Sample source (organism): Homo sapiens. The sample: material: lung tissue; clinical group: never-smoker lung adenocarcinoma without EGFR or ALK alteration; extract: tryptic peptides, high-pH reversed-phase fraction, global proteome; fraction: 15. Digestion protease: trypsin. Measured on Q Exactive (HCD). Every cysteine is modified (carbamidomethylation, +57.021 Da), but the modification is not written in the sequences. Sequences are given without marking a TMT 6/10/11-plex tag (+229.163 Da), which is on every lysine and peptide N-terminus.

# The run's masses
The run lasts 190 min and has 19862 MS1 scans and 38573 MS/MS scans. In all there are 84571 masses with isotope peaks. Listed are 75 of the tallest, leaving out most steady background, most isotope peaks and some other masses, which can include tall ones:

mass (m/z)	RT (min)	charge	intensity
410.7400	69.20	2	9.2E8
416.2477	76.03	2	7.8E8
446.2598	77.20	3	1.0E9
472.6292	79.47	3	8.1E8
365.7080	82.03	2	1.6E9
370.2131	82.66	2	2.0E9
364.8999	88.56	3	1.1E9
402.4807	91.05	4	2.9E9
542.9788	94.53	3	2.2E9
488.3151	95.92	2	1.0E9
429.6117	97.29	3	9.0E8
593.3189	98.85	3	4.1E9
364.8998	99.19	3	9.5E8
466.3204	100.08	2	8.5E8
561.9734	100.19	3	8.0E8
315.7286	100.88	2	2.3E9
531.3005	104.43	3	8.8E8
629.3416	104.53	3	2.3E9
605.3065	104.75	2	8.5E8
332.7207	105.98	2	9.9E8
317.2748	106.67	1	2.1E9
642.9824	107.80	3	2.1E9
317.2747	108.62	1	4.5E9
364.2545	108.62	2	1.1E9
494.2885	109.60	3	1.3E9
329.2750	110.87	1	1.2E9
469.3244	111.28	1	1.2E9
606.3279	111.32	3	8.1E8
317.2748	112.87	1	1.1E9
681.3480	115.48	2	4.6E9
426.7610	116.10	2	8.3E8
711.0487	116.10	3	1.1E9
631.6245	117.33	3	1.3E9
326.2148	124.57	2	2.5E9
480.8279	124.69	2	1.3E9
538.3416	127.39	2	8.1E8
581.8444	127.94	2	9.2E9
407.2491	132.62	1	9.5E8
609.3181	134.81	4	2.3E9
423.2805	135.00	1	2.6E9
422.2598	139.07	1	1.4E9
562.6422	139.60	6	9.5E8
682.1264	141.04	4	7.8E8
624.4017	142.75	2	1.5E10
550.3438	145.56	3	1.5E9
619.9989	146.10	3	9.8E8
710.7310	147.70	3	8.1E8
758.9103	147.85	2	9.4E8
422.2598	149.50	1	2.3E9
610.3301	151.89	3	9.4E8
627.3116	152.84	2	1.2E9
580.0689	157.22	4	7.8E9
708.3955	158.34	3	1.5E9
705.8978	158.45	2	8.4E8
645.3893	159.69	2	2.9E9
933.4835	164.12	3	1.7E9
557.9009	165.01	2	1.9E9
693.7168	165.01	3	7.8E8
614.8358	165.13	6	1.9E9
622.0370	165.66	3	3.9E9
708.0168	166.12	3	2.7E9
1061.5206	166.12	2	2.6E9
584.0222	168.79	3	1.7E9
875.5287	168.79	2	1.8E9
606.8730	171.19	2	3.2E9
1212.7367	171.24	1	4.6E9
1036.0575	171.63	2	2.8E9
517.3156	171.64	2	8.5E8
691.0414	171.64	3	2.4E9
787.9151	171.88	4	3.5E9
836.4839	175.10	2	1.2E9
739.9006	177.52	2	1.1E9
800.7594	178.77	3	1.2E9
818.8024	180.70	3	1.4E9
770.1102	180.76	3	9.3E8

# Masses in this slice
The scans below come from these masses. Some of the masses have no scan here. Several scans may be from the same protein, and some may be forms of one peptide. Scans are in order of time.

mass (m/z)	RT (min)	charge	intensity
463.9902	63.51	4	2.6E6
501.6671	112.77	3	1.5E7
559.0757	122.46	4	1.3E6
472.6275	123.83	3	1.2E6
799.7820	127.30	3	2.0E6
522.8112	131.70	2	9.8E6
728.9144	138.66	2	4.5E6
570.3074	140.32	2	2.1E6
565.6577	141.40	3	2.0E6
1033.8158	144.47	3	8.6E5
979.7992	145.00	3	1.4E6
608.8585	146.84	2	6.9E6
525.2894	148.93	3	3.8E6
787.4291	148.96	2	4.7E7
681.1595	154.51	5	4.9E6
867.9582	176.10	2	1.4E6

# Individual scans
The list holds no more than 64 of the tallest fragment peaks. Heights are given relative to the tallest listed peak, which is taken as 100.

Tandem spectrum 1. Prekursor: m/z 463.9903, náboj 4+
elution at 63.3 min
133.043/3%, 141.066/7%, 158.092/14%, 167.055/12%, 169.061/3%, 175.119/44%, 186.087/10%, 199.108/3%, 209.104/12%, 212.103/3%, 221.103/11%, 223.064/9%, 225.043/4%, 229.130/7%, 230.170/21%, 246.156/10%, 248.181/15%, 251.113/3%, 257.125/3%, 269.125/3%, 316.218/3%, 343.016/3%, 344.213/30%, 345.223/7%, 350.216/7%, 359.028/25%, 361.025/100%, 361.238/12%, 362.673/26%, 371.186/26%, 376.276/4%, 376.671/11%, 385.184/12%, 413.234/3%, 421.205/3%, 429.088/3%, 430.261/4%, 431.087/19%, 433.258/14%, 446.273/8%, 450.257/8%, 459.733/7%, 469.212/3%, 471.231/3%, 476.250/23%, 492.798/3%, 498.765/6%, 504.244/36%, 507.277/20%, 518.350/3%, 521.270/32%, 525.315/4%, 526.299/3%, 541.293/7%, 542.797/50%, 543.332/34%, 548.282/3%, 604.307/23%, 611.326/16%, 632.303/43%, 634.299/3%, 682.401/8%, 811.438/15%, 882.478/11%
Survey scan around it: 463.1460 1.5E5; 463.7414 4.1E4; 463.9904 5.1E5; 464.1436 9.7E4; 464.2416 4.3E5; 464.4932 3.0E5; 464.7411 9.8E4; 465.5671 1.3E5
Identified fragments:
175.119: y1
246.156: y2
345.223: y3
446.273: y4
350.216: y6 2+
450.257: y8 2+
507.277: y9 2+
542.797: y10 2+
611.326: y11 2+
344.213: b1
504.244: b2
632.303: b3
385.184: b4 2+
158.092: y1-NH3
229.130: y2-NH3
525.315: y5-H2O
526.299: y5-NH3
682.401: y6-NH3
811.438: y7-NH3
882.478: y8-NH3
498.765: y9-NH3 2+
376.671: b4-NH3 2+
469.212: b6-NH3 2+
316.218: a1
476.250: a2
604.307: a3
459.733: precursor-NH3 4+
186.087: int AN
199.108: int PT
209.104: int HA
257.125: int ANA
471.231: int NAER
133.043: immonium C(cam)
230.170: intact tag
Likeliest peptide: NCQHANAERPTVAR
Assignment confidence: confident
Alternative assignments: none
From: U3 small nucleolar RNA-associated protein 18 homolog (UTP18, Q9Y5J1)

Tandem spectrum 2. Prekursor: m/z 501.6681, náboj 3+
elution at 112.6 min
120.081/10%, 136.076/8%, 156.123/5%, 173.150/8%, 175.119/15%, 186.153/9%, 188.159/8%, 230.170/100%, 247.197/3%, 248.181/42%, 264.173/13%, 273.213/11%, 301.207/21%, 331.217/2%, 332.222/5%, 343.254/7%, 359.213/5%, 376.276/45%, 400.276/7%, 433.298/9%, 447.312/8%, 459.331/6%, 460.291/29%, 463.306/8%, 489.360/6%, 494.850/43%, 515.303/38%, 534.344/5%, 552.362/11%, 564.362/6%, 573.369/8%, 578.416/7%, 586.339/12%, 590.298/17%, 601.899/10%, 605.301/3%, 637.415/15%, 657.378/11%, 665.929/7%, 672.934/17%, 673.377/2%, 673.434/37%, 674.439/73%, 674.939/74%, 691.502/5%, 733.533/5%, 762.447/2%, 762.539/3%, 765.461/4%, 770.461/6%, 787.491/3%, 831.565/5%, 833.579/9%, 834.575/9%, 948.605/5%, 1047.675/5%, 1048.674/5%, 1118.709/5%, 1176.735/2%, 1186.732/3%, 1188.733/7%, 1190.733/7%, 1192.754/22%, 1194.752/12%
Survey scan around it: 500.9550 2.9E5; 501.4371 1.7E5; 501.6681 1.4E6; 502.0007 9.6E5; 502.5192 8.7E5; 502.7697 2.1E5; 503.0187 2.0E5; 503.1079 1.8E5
Identified fragments:
376.276: y1
733.533: y2
459.331: y4 2+
494.850: y5 2+
552.362: y6 2+
601.899: y7 2+
301.207: b1
400.276: b2
515.303: b3
586.339: b4
657.378: b5
770.461: b6
564.362: b7 2+
273.213: a1
230.170: intact tag
Likeliest peptide: AVDAALKK
Assignment confidence: confident
Alternative assignments: none
From: Kininogen-1 (KNG1, P01042)

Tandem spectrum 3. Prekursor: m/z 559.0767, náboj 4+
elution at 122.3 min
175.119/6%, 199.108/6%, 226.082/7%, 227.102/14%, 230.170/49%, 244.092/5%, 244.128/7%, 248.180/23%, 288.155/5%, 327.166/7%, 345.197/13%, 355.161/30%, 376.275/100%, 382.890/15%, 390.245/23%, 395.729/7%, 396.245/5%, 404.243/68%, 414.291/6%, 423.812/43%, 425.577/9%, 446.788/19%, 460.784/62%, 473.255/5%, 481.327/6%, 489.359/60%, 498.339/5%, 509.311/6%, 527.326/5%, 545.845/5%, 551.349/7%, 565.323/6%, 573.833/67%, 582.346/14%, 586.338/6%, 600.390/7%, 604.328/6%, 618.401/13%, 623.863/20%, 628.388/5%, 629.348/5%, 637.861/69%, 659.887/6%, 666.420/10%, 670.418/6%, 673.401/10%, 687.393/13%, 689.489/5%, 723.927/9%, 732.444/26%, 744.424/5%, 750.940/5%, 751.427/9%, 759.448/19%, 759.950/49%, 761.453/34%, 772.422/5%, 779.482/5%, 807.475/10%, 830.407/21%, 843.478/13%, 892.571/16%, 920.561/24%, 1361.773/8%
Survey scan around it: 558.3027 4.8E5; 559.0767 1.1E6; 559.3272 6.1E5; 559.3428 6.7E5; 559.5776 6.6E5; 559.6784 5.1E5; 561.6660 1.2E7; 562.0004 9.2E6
Identified fragments:
376.275: y1
489.359: y2
618.401: y3
732.444: y4
670.418: b4
807.475: b5
404.243: b5 2+
920.561: b6
460.784: b6 2+
509.311: b7 2+
573.833: b8 2+
382.890: b8 3+
637.861: b9 2+
425.577: b9 3+
687.393: b10 2+
751.427: b11 2+
600.390: y3-H2O
843.478: y5-NH3
395.729: b5-NH3 2+
565.323: b8-NH3 2+
629.348: b9-NH3 2+
779.482: a5
892.571: a6
199.108: int PE-CO
226.082: int NE-H2O
227.102: int PE
244.092: int NE
355.161: int PEQ
230.170: intact tag
Likeliest peptide: RNGLHLPEQVQNEIK
Assignment confidence: confident
Alternative assignments: none
From: Neurolysin, mitochondrial (NLN, Q9BYT8)

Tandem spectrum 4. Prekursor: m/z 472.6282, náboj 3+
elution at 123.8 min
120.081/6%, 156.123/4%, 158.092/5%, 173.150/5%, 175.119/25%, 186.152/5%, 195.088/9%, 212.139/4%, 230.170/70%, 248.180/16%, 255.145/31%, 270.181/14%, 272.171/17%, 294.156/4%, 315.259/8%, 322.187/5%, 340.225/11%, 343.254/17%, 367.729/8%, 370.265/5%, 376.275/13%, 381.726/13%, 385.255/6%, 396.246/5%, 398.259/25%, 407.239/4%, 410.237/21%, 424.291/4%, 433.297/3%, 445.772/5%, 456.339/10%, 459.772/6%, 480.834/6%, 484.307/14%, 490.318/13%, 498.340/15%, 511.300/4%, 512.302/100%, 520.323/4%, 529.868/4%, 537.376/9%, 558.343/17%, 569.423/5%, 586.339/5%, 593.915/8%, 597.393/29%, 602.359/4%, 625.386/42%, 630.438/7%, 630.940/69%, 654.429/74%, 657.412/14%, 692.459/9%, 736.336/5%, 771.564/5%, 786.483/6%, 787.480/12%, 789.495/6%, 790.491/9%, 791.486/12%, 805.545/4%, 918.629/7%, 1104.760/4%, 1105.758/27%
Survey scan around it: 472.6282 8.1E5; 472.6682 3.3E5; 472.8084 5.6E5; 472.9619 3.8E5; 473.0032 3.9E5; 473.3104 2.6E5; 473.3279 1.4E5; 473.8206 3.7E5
Identified fragments:
175.119: y1
272.171: y2
385.255: y3
498.340: y4
654.429: y6
791.486: y7
396.246: y7 2+
398.259: b2
512.302: b3
625.386: b4
381.726: b5 2+
410.237: b6 2+
459.772: b7 2+
158.092: y1-NH3
255.145: y2-NH3
370.265: a2
484.307: a3
597.393: a4
195.088: int HG
270.181: int GVI
294.156: int HGV
407.239: int LHGV
230.170: intact tag
Likeliest peptide: PANLHGVILPR
Assignment confidence: confident
Alternative assignments: none
From: Myotubularin-related protein 10 (MTMR10, Q9NXD2)

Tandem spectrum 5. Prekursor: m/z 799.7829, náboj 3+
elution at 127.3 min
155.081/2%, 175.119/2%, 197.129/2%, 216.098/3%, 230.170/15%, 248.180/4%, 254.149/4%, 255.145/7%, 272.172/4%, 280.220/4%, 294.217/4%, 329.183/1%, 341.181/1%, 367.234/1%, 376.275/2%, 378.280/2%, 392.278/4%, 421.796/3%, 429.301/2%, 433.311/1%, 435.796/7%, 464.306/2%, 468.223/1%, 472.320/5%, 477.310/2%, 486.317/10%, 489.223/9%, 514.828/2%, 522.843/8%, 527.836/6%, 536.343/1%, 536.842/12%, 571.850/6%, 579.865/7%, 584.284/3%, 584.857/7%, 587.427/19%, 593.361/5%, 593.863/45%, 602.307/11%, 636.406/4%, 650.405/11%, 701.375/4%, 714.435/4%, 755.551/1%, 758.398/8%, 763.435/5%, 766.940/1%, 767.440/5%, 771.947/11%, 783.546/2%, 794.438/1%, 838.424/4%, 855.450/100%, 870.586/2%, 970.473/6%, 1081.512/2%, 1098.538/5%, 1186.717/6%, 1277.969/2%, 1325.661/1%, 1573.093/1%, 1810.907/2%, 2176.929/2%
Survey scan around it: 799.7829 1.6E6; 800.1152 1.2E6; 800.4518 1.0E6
Identified fragments:
175.119: y1
272.172: y2
489.223: y4
602.307: y5
701.375: y6
758.398: y7
855.450: y8
970.473: y9
1098.538: y10
1325.661: y12
1810.907: y17
587.427: b1
294.217: b1 2+
783.546: b3
392.278: b3 2+
870.586: b4
435.796: b4 2+
486.317: b5 2+
536.842: b6 2+
1186.717: b7
593.863: b7 2+
650.405: b8 2+
714.435: b9 2+
771.947: b10 2+
255.145: y2-NH3
838.424: y8-NH3
1081.512: y10-NH3
477.310: b5-H2O 2+
527.836: b6-H2O 2+
584.857: b7-H2O 2+
763.435: b10-NH3 2+
755.551: a3
155.081: int PG
197.129: int PV
216.098: int TN
254.149: int PGV
329.183: int TNL
367.234: int PGVL
584.284: int PGVLGC
230.170: intact tag
Likeliest peptide: KPVSTTNLQDPGVLGCPR
Assignment confidence: confident
Alternative assignments: none
From: Nuclear pore complex protein Nup205 (NUP205, Q92621)

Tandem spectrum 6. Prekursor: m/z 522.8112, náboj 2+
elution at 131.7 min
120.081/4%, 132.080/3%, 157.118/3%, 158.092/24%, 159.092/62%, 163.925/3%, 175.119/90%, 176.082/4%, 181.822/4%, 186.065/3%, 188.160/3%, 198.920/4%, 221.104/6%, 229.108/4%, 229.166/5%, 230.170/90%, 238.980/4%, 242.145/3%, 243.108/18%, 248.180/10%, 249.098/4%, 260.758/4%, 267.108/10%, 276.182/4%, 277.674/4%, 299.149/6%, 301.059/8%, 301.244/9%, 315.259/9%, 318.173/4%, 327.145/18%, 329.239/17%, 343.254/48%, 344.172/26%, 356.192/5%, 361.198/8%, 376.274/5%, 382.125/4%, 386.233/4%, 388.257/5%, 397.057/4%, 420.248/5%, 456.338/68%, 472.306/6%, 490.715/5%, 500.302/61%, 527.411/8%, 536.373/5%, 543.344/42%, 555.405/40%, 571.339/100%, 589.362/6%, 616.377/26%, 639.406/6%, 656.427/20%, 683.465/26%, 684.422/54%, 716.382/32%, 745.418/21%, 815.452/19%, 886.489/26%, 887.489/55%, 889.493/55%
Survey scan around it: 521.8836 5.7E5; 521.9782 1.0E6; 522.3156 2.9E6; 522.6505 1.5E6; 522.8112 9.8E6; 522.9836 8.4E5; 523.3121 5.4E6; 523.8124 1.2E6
Identified fragments:
175.119: y1
361.198: y2
716.382: y6
329.239: b1
500.302: b3
571.339: b4
684.422: b5
158.092: y1-NH3
344.172: y2-NH3
301.244: a1
472.306: a3
543.344: a4
656.427: a5
243.108: int GNA
356.192: int GNAL
159.092: immonium W
230.170: intact tag
Likeliest peptide: VGNALWR
Assignment confidence: tentative
Alternative assignments: none
From: Nuclear pore complex protein Nup205 (NUP205, Q92621), if the peptide is right
Probably mixed in: LLVQHEINTLR (3+, m/z 522.32): b2 456.338, b3 555.405, y5 616.377, b4 683.465, y6 745.418

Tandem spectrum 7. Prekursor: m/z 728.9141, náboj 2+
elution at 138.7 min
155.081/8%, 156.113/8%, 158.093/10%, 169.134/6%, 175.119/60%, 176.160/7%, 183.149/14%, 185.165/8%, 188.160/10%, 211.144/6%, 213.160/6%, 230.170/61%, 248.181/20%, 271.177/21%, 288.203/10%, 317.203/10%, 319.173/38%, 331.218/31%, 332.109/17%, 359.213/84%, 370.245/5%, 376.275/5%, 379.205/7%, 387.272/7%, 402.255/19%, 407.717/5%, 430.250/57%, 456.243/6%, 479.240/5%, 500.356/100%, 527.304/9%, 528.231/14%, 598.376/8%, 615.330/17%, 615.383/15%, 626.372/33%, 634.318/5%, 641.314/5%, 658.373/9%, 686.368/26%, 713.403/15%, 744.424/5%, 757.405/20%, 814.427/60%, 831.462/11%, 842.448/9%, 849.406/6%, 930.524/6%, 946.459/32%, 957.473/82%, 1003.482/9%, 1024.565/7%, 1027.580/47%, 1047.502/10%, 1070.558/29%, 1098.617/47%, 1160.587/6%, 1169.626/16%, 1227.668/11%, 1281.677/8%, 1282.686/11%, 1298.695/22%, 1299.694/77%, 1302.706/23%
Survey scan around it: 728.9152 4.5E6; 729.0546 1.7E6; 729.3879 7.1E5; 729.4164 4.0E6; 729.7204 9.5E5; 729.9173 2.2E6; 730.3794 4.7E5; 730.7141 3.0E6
Identified fragments:
175.119: y1
288.203: y2
387.272: y3
500.356: y4
615.383: y5
744.424: y6
831.462: y7
930.524: y8
1027.580: y9
1098.617: y10
359.213: b1
430.250: b2
527.304: b3
626.372: b4
713.403: b5
842.448: b6
957.473: b7
1070.558: b8
1169.626: b9
158.093: y1-NH3
271.177: y2-NH3
370.245: y3-NH3
814.427: y7-NH3
407.717: y7-NH3 2+
331.218: a1
402.255: a2
598.376: a4
185.165: int LV-CO
213.160: int LV
332.109: int SED
528.231: int PVSED
641.314: int PVSEDL
230.170: intact tag
Likeliest peptide: EAPVSEDLVIR
Assignment confidence: confident
Alternative assignments: none
From: Torsin-1A-interacting protein 1 (TOR1AIP1, Q5JTV8)

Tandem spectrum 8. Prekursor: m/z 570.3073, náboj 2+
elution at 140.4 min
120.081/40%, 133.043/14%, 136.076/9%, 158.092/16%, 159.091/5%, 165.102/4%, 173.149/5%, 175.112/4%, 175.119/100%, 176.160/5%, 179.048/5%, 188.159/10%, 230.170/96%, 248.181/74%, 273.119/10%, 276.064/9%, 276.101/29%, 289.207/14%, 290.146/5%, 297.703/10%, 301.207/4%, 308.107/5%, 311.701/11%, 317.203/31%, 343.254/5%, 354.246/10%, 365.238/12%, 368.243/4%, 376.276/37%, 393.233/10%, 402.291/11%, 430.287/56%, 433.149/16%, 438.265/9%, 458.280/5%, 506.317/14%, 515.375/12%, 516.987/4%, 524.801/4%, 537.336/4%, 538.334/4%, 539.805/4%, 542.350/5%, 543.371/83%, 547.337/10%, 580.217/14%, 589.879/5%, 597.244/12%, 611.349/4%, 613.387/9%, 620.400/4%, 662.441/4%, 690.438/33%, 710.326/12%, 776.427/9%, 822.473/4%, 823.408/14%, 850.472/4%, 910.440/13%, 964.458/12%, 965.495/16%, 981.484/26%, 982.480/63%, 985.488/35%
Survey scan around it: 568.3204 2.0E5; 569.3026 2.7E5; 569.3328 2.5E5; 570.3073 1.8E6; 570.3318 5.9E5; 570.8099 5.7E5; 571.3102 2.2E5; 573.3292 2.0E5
Identified fragments:
175.119: y1
290.146: y2
597.244: y4
710.326: y5
823.408: y6
317.203: b1
430.287: b2
543.371: b3
690.438: b4
850.472: b5
965.495: b6
158.092: y1-NH3
273.119: y2-NH3
433.149: y3-NH3
580.217: y4-NH3
289.207: a1
402.291: a2
515.375: a3
662.441: a4
822.473: a5
276.064: int CD
308.107: int FC
120.081: immonium F
133.043: immonium C(cam)
230.170: intact tag
Likeliest peptide: SLLFCDR
Assignment confidence: confident
Alternative assignments: none
From: Apoptotic protease-activating factor 1 (APAF1, O14727)

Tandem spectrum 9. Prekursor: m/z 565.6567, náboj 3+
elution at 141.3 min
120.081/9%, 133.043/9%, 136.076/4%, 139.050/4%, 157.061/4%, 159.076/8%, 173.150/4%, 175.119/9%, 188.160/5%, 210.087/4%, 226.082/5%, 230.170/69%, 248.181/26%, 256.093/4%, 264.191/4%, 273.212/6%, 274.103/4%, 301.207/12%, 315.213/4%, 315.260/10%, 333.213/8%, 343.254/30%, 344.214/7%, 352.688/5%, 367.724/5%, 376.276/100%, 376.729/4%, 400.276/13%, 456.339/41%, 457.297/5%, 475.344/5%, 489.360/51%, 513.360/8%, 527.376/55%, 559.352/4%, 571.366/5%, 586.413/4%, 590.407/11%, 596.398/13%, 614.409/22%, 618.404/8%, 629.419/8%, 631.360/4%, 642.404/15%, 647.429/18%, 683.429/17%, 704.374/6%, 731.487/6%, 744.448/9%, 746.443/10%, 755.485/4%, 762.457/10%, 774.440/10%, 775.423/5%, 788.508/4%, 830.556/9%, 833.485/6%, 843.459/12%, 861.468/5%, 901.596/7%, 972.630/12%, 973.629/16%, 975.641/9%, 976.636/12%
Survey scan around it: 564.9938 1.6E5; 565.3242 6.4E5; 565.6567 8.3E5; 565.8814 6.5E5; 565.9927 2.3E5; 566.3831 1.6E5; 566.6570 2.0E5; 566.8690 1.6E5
Identified fragments:
376.276: y1
489.360: y2
590.407: y3
647.429: y4
762.457: y5
343.254: b1
456.339: b2
527.376: b3
614.409: b4
774.440: b5
861.468: b6
629.419: y4-H2O
315.213: y4-H2O 2+
744.448: y5-H2O
596.398: b4-H2O
843.459: b6-H2O
315.260: a1
586.413: a4
746.443: a5
159.076: int AS
256.093: int SAD-H2O
274.103: int SAD
133.043: immonium C(cam)
230.170: intact tag
Likeliest peptide: LLASCSADGTLK selected as M+1
Assignment confidence: confident
Alternative assignments: none
From: Apoptotic protease-activating factor 1 (APAF1, O14727)

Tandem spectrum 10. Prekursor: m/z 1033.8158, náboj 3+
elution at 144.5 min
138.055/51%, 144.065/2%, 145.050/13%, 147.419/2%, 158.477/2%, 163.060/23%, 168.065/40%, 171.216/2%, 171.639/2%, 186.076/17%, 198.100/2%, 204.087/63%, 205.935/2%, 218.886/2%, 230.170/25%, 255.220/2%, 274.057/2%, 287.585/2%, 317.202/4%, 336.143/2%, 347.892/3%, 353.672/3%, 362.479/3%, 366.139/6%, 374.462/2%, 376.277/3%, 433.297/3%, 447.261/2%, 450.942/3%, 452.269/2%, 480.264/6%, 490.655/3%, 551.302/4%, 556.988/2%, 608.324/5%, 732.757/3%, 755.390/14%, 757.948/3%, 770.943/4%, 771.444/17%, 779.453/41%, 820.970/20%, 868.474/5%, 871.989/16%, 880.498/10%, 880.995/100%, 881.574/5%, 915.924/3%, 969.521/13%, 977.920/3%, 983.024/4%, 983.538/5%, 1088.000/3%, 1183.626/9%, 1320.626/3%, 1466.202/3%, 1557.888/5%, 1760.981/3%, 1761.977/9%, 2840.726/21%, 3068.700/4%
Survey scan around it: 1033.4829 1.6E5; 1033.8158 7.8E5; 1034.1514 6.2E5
Identified fragments:
376.277: y1
317.202: b1
480.264: b2
551.302: b3
608.324: b4
755.390: b5
868.474: b6
969.521: b7
452.269: a2
138.055: HexNAc fragment
144.065: HexNAc fragment
168.065: HexNAc-2H2O
186.076: HexNAc-H2O
204.087: HexNAc
366.139: HexHexNAc
779.453: Y0 2+
880.995: Y1 2+
1557.888: Y0
1760.981: Y1
230.170: intact tag
1761.977: Y1 isotope
Likeliest peptide: SYAGFLTVN[Glycan:HexNAc2Hex7]K selected as M+1
Assignment confidence: fairly confident
Alternative assignments: none
From: Probable serine carboxypeptidase CPVL (CPVL, Q9H3G5)

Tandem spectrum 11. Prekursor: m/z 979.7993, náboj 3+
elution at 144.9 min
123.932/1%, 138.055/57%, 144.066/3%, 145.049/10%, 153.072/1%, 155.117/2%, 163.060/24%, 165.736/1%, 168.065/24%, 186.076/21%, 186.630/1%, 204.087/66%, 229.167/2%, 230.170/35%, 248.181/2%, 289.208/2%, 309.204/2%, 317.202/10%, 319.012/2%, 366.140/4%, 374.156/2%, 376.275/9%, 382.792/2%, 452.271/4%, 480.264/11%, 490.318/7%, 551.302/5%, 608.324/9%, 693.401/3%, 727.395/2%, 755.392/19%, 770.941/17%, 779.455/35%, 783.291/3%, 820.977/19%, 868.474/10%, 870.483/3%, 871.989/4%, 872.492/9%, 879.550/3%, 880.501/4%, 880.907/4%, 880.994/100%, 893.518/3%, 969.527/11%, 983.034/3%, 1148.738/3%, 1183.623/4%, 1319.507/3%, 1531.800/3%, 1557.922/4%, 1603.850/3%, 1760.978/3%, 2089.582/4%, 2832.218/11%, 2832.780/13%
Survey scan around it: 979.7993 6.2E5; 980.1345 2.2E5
Identified fragments:
376.275: y1
490.318: y2
317.202: b1
480.264: b2
551.302: b3
608.324: b4
755.392: b5
868.474: b6
969.527: b7
289.208: a1
452.271: a2
727.395: a5
138.055: HexNAc fragment
144.066: HexNAc fragment
168.065: HexNAc-2H2O
186.076: HexNAc-H2O
204.087: HexNAc
366.140: HexHexNAc
779.455: Y0 2+
880.994: Y1 2+
1760.978: Y1
230.170: intact tag
Likeliest peptide: SYAGFLTVN[Glycan:HexNAc2Hex6]K selected as M+1
Assignment confidence: fairly confident
Alternative assignments: none
From: Probable serine carboxypeptidase CPVL (CPVL, Q9H3G5)

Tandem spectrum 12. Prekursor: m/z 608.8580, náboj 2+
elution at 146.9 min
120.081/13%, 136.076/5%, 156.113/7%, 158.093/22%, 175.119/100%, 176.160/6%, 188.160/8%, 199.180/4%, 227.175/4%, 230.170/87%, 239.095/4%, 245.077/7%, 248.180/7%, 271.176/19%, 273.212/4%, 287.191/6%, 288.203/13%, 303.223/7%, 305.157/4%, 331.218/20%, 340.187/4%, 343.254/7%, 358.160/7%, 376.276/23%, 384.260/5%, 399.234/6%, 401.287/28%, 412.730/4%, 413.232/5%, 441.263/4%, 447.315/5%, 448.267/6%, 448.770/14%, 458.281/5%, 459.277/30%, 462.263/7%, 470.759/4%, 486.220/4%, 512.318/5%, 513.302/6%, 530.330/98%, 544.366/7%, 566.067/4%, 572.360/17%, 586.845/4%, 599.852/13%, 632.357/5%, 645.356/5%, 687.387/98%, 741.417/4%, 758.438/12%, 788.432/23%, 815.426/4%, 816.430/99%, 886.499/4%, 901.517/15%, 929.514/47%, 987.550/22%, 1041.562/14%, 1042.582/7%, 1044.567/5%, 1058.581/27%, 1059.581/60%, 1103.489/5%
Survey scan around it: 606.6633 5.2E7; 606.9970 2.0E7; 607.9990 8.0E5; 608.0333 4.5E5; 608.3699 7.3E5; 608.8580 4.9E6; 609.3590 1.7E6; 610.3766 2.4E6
Identified fragments:
175.119: y1
288.203: y2
401.287: y3
530.330: y4
645.356: y5
758.438: y6
886.499: y7
331.218: b1
459.277: b2
572.360: b3
687.387: b4
816.430: b5
929.514: b6
158.093: y1-NH3
271.176: y2-NH3
384.260: y3-NH3
512.318: y4-H2O
513.302: y4-NH3
741.417: y6-NH3
441.263: b2-H2O
303.223: a1
544.366: a3
788.432: a5
901.517: a6
599.852: precursor-H2O 2+
199.180: int LL-CO
227.175: int LL
245.077: int DE
358.160: int IDE
486.220: int QIDE
230.170: intact tag
Likeliest peptide: TQIDELLR
Assignment confidence: confident
Alternative assignments: none
From: TATA element modulatory factor (TMF1, P82094)

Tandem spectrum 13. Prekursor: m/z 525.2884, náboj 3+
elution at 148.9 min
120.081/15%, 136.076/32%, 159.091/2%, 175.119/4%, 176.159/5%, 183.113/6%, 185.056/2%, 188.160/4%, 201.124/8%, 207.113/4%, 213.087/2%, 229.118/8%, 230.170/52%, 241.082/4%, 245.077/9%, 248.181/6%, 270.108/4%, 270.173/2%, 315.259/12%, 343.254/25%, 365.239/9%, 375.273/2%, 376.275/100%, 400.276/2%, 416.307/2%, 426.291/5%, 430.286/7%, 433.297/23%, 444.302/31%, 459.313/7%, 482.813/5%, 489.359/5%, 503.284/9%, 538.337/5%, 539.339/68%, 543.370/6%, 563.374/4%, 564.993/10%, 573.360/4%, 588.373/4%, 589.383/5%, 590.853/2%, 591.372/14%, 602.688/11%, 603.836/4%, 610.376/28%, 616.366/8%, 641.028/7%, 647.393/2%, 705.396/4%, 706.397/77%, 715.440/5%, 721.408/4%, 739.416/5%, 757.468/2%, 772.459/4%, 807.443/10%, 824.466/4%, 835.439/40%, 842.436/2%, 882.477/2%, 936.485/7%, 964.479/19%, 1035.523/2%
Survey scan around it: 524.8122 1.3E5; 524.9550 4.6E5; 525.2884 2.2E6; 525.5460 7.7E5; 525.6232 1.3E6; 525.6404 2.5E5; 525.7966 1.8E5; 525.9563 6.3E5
Identified fragments:
376.275: y1
539.339: y2
270.173: y2 2+
610.376: y3
739.416: y4
343.254: b1
444.302: b2
591.372: b3
706.397: b4
835.439: b5
964.479: b6
1035.523: b7
721.408: y4-H2O
426.291: b2-H2O
573.360: b3-H2O
315.259: a1
416.307: a2
563.374: a3
807.443: a5
936.485: a6
245.077: int DE
120.081: immonium F
136.076: immonium Y
230.170: intact tag
Likeliest peptide: LTFDEEAYK
Assignment confidence: confident
Alternative assignments: none
From: Protein HTATIP2 (HTATIP2, Q9BUP3)

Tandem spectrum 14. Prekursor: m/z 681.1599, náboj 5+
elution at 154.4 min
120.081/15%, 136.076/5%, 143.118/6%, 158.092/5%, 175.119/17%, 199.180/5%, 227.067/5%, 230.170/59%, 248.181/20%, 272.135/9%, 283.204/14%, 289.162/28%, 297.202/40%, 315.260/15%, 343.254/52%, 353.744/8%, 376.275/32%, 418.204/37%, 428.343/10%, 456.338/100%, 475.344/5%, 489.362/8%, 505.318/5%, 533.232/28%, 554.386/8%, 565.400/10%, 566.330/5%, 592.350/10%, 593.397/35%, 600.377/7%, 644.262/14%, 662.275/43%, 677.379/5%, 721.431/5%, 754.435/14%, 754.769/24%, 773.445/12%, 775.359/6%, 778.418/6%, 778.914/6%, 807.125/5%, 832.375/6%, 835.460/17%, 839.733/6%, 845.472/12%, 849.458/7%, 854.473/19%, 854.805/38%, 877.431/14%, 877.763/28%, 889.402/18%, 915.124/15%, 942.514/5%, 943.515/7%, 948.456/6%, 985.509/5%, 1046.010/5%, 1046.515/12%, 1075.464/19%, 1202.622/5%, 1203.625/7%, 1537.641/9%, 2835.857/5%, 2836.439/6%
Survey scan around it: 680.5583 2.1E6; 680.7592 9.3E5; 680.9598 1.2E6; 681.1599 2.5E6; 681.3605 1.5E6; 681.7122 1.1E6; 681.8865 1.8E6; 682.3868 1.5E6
Identified fragments:
175.119: y1
289.162: y2
418.204: y3
533.232: y4
662.275: y5
775.359: y6
832.375: y7
889.402: y8
1075.464: y10
1537.641: y14
1046.010: y17 2+
343.254: b1
456.338: b2
593.397: b3
297.202: b3 2+
353.744: b4 2+
158.092: y1-NH3
272.135: y2-NH3
644.262: y5-H2O
315.260: a1
428.343: a2
565.400: a3
554.386: int PVK
136.076: immonium Y
230.170: intact tag
1046.515: y17 2+ isotope
Likeliest peptide: LLHLLLDDM[Oxidation]PVKPYSDGEGGIEDENR selected as M+2
Assignment confidence: fairly confident
Alternative assignments: none
From: Nuclear pore complex protein Nup205 (NUP205, Q92621)

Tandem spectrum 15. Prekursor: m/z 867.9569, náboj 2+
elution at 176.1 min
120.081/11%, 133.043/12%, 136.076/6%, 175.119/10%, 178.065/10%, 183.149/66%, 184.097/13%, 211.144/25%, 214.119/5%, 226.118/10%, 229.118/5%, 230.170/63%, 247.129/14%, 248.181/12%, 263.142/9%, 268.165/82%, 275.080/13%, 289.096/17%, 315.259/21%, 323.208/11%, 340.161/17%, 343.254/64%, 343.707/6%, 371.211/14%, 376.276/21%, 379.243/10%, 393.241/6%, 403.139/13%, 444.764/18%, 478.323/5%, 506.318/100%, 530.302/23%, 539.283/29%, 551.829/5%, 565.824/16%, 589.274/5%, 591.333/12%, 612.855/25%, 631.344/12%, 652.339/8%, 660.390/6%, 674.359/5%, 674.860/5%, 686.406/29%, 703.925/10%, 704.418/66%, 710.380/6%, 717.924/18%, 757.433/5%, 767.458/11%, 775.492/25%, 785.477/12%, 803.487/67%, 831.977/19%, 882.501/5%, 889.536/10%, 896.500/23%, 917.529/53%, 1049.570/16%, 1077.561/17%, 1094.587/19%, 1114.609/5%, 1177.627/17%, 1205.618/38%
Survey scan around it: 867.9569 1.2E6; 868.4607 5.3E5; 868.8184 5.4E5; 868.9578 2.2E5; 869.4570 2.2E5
Identified fragments:
263.142: y2
530.302: y5
343.254: b1
506.318: b2
704.418: b4
803.487: b5
917.529: b6
1077.561: b7
1205.618: b8
686.406: b4-H2O
785.477: b5-H2O
315.259: a1
478.323: a2
775.492: a5
889.536: a6
1049.570: a7
1177.627: a8
268.165: int PLG
403.139: int NCQ
133.043: immonium C(cam)
136.076: immonium Y
230.170: intact tag
Likeliest peptide: IYPTVNCQPLGMI
Assignment confidence: confident
Alternative assignments: none
From: Kininogen-1 (KNG1, P01042)

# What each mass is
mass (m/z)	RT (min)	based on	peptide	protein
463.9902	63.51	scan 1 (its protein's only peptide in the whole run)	NCQHANAERPTVAR	UTP18 (rests on one peptide)
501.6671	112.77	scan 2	AVDAALKK	KNG1
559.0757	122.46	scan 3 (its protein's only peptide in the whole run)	RNGLHLPEQVQNEIK	NLN (rests on one peptide)
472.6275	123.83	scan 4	PANLHGVILPR	MTMR10
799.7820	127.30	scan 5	KPVSTTNLQDPGVLGCPR	NUP205
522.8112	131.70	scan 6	VGNALWR (only a guess)	NUP205, if the peptide is right
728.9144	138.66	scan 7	EAPVSEDLVIR	TOR1AIP1
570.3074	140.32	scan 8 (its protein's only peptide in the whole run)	SLLFCDR	APAF1 (rests on one peptide)
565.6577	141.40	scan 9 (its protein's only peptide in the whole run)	LLASCSADGTLK selected as M+1	APAF1 (rests on one peptide)
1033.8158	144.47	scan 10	SYAGFLTVN[Glycan:HexNAc2Hex7]K selected as M+1	CPVL
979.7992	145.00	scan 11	SYAGFLTVN[Glycan:HexNAc2Hex6]K selected as M+1	CPVL
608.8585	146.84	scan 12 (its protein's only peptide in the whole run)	TQIDELLR	TMF1 (rests on one peptide)
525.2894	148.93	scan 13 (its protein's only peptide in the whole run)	LTFDEEAYK	HTATIP2 (rests on one peptide)
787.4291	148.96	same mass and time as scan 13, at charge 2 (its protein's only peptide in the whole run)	LTFDEEAYK	HTATIP2 (rests on one peptide)
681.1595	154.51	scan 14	LLHLLLDDM[Oxidation]PVKPYSDGEGGIEDENR selected as M+2	NUP205
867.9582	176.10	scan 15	IYPTVNCQPLGMI	KNG1

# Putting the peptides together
- Scans 2 and 15: 2 peptides of Kininogen-1 (KNG1, P01042). These scans cover residues 36-43 and 364-376 of its 644 residues.
- Scans 5 and 14: 2 peptides of Nuclear pore complex protein Nup205 (NUP205, Q92621). These scans cover residues 1013-1030 and 1139-1164 of its 2012 residues. Scan 6 may belong here too.
- Scans 8 and 9: 2 peptides of Apoptotic protease-activating factor 1 (APAF1, O14727). These scans cover residues 422-428 and 757-768 of its 1248 residues.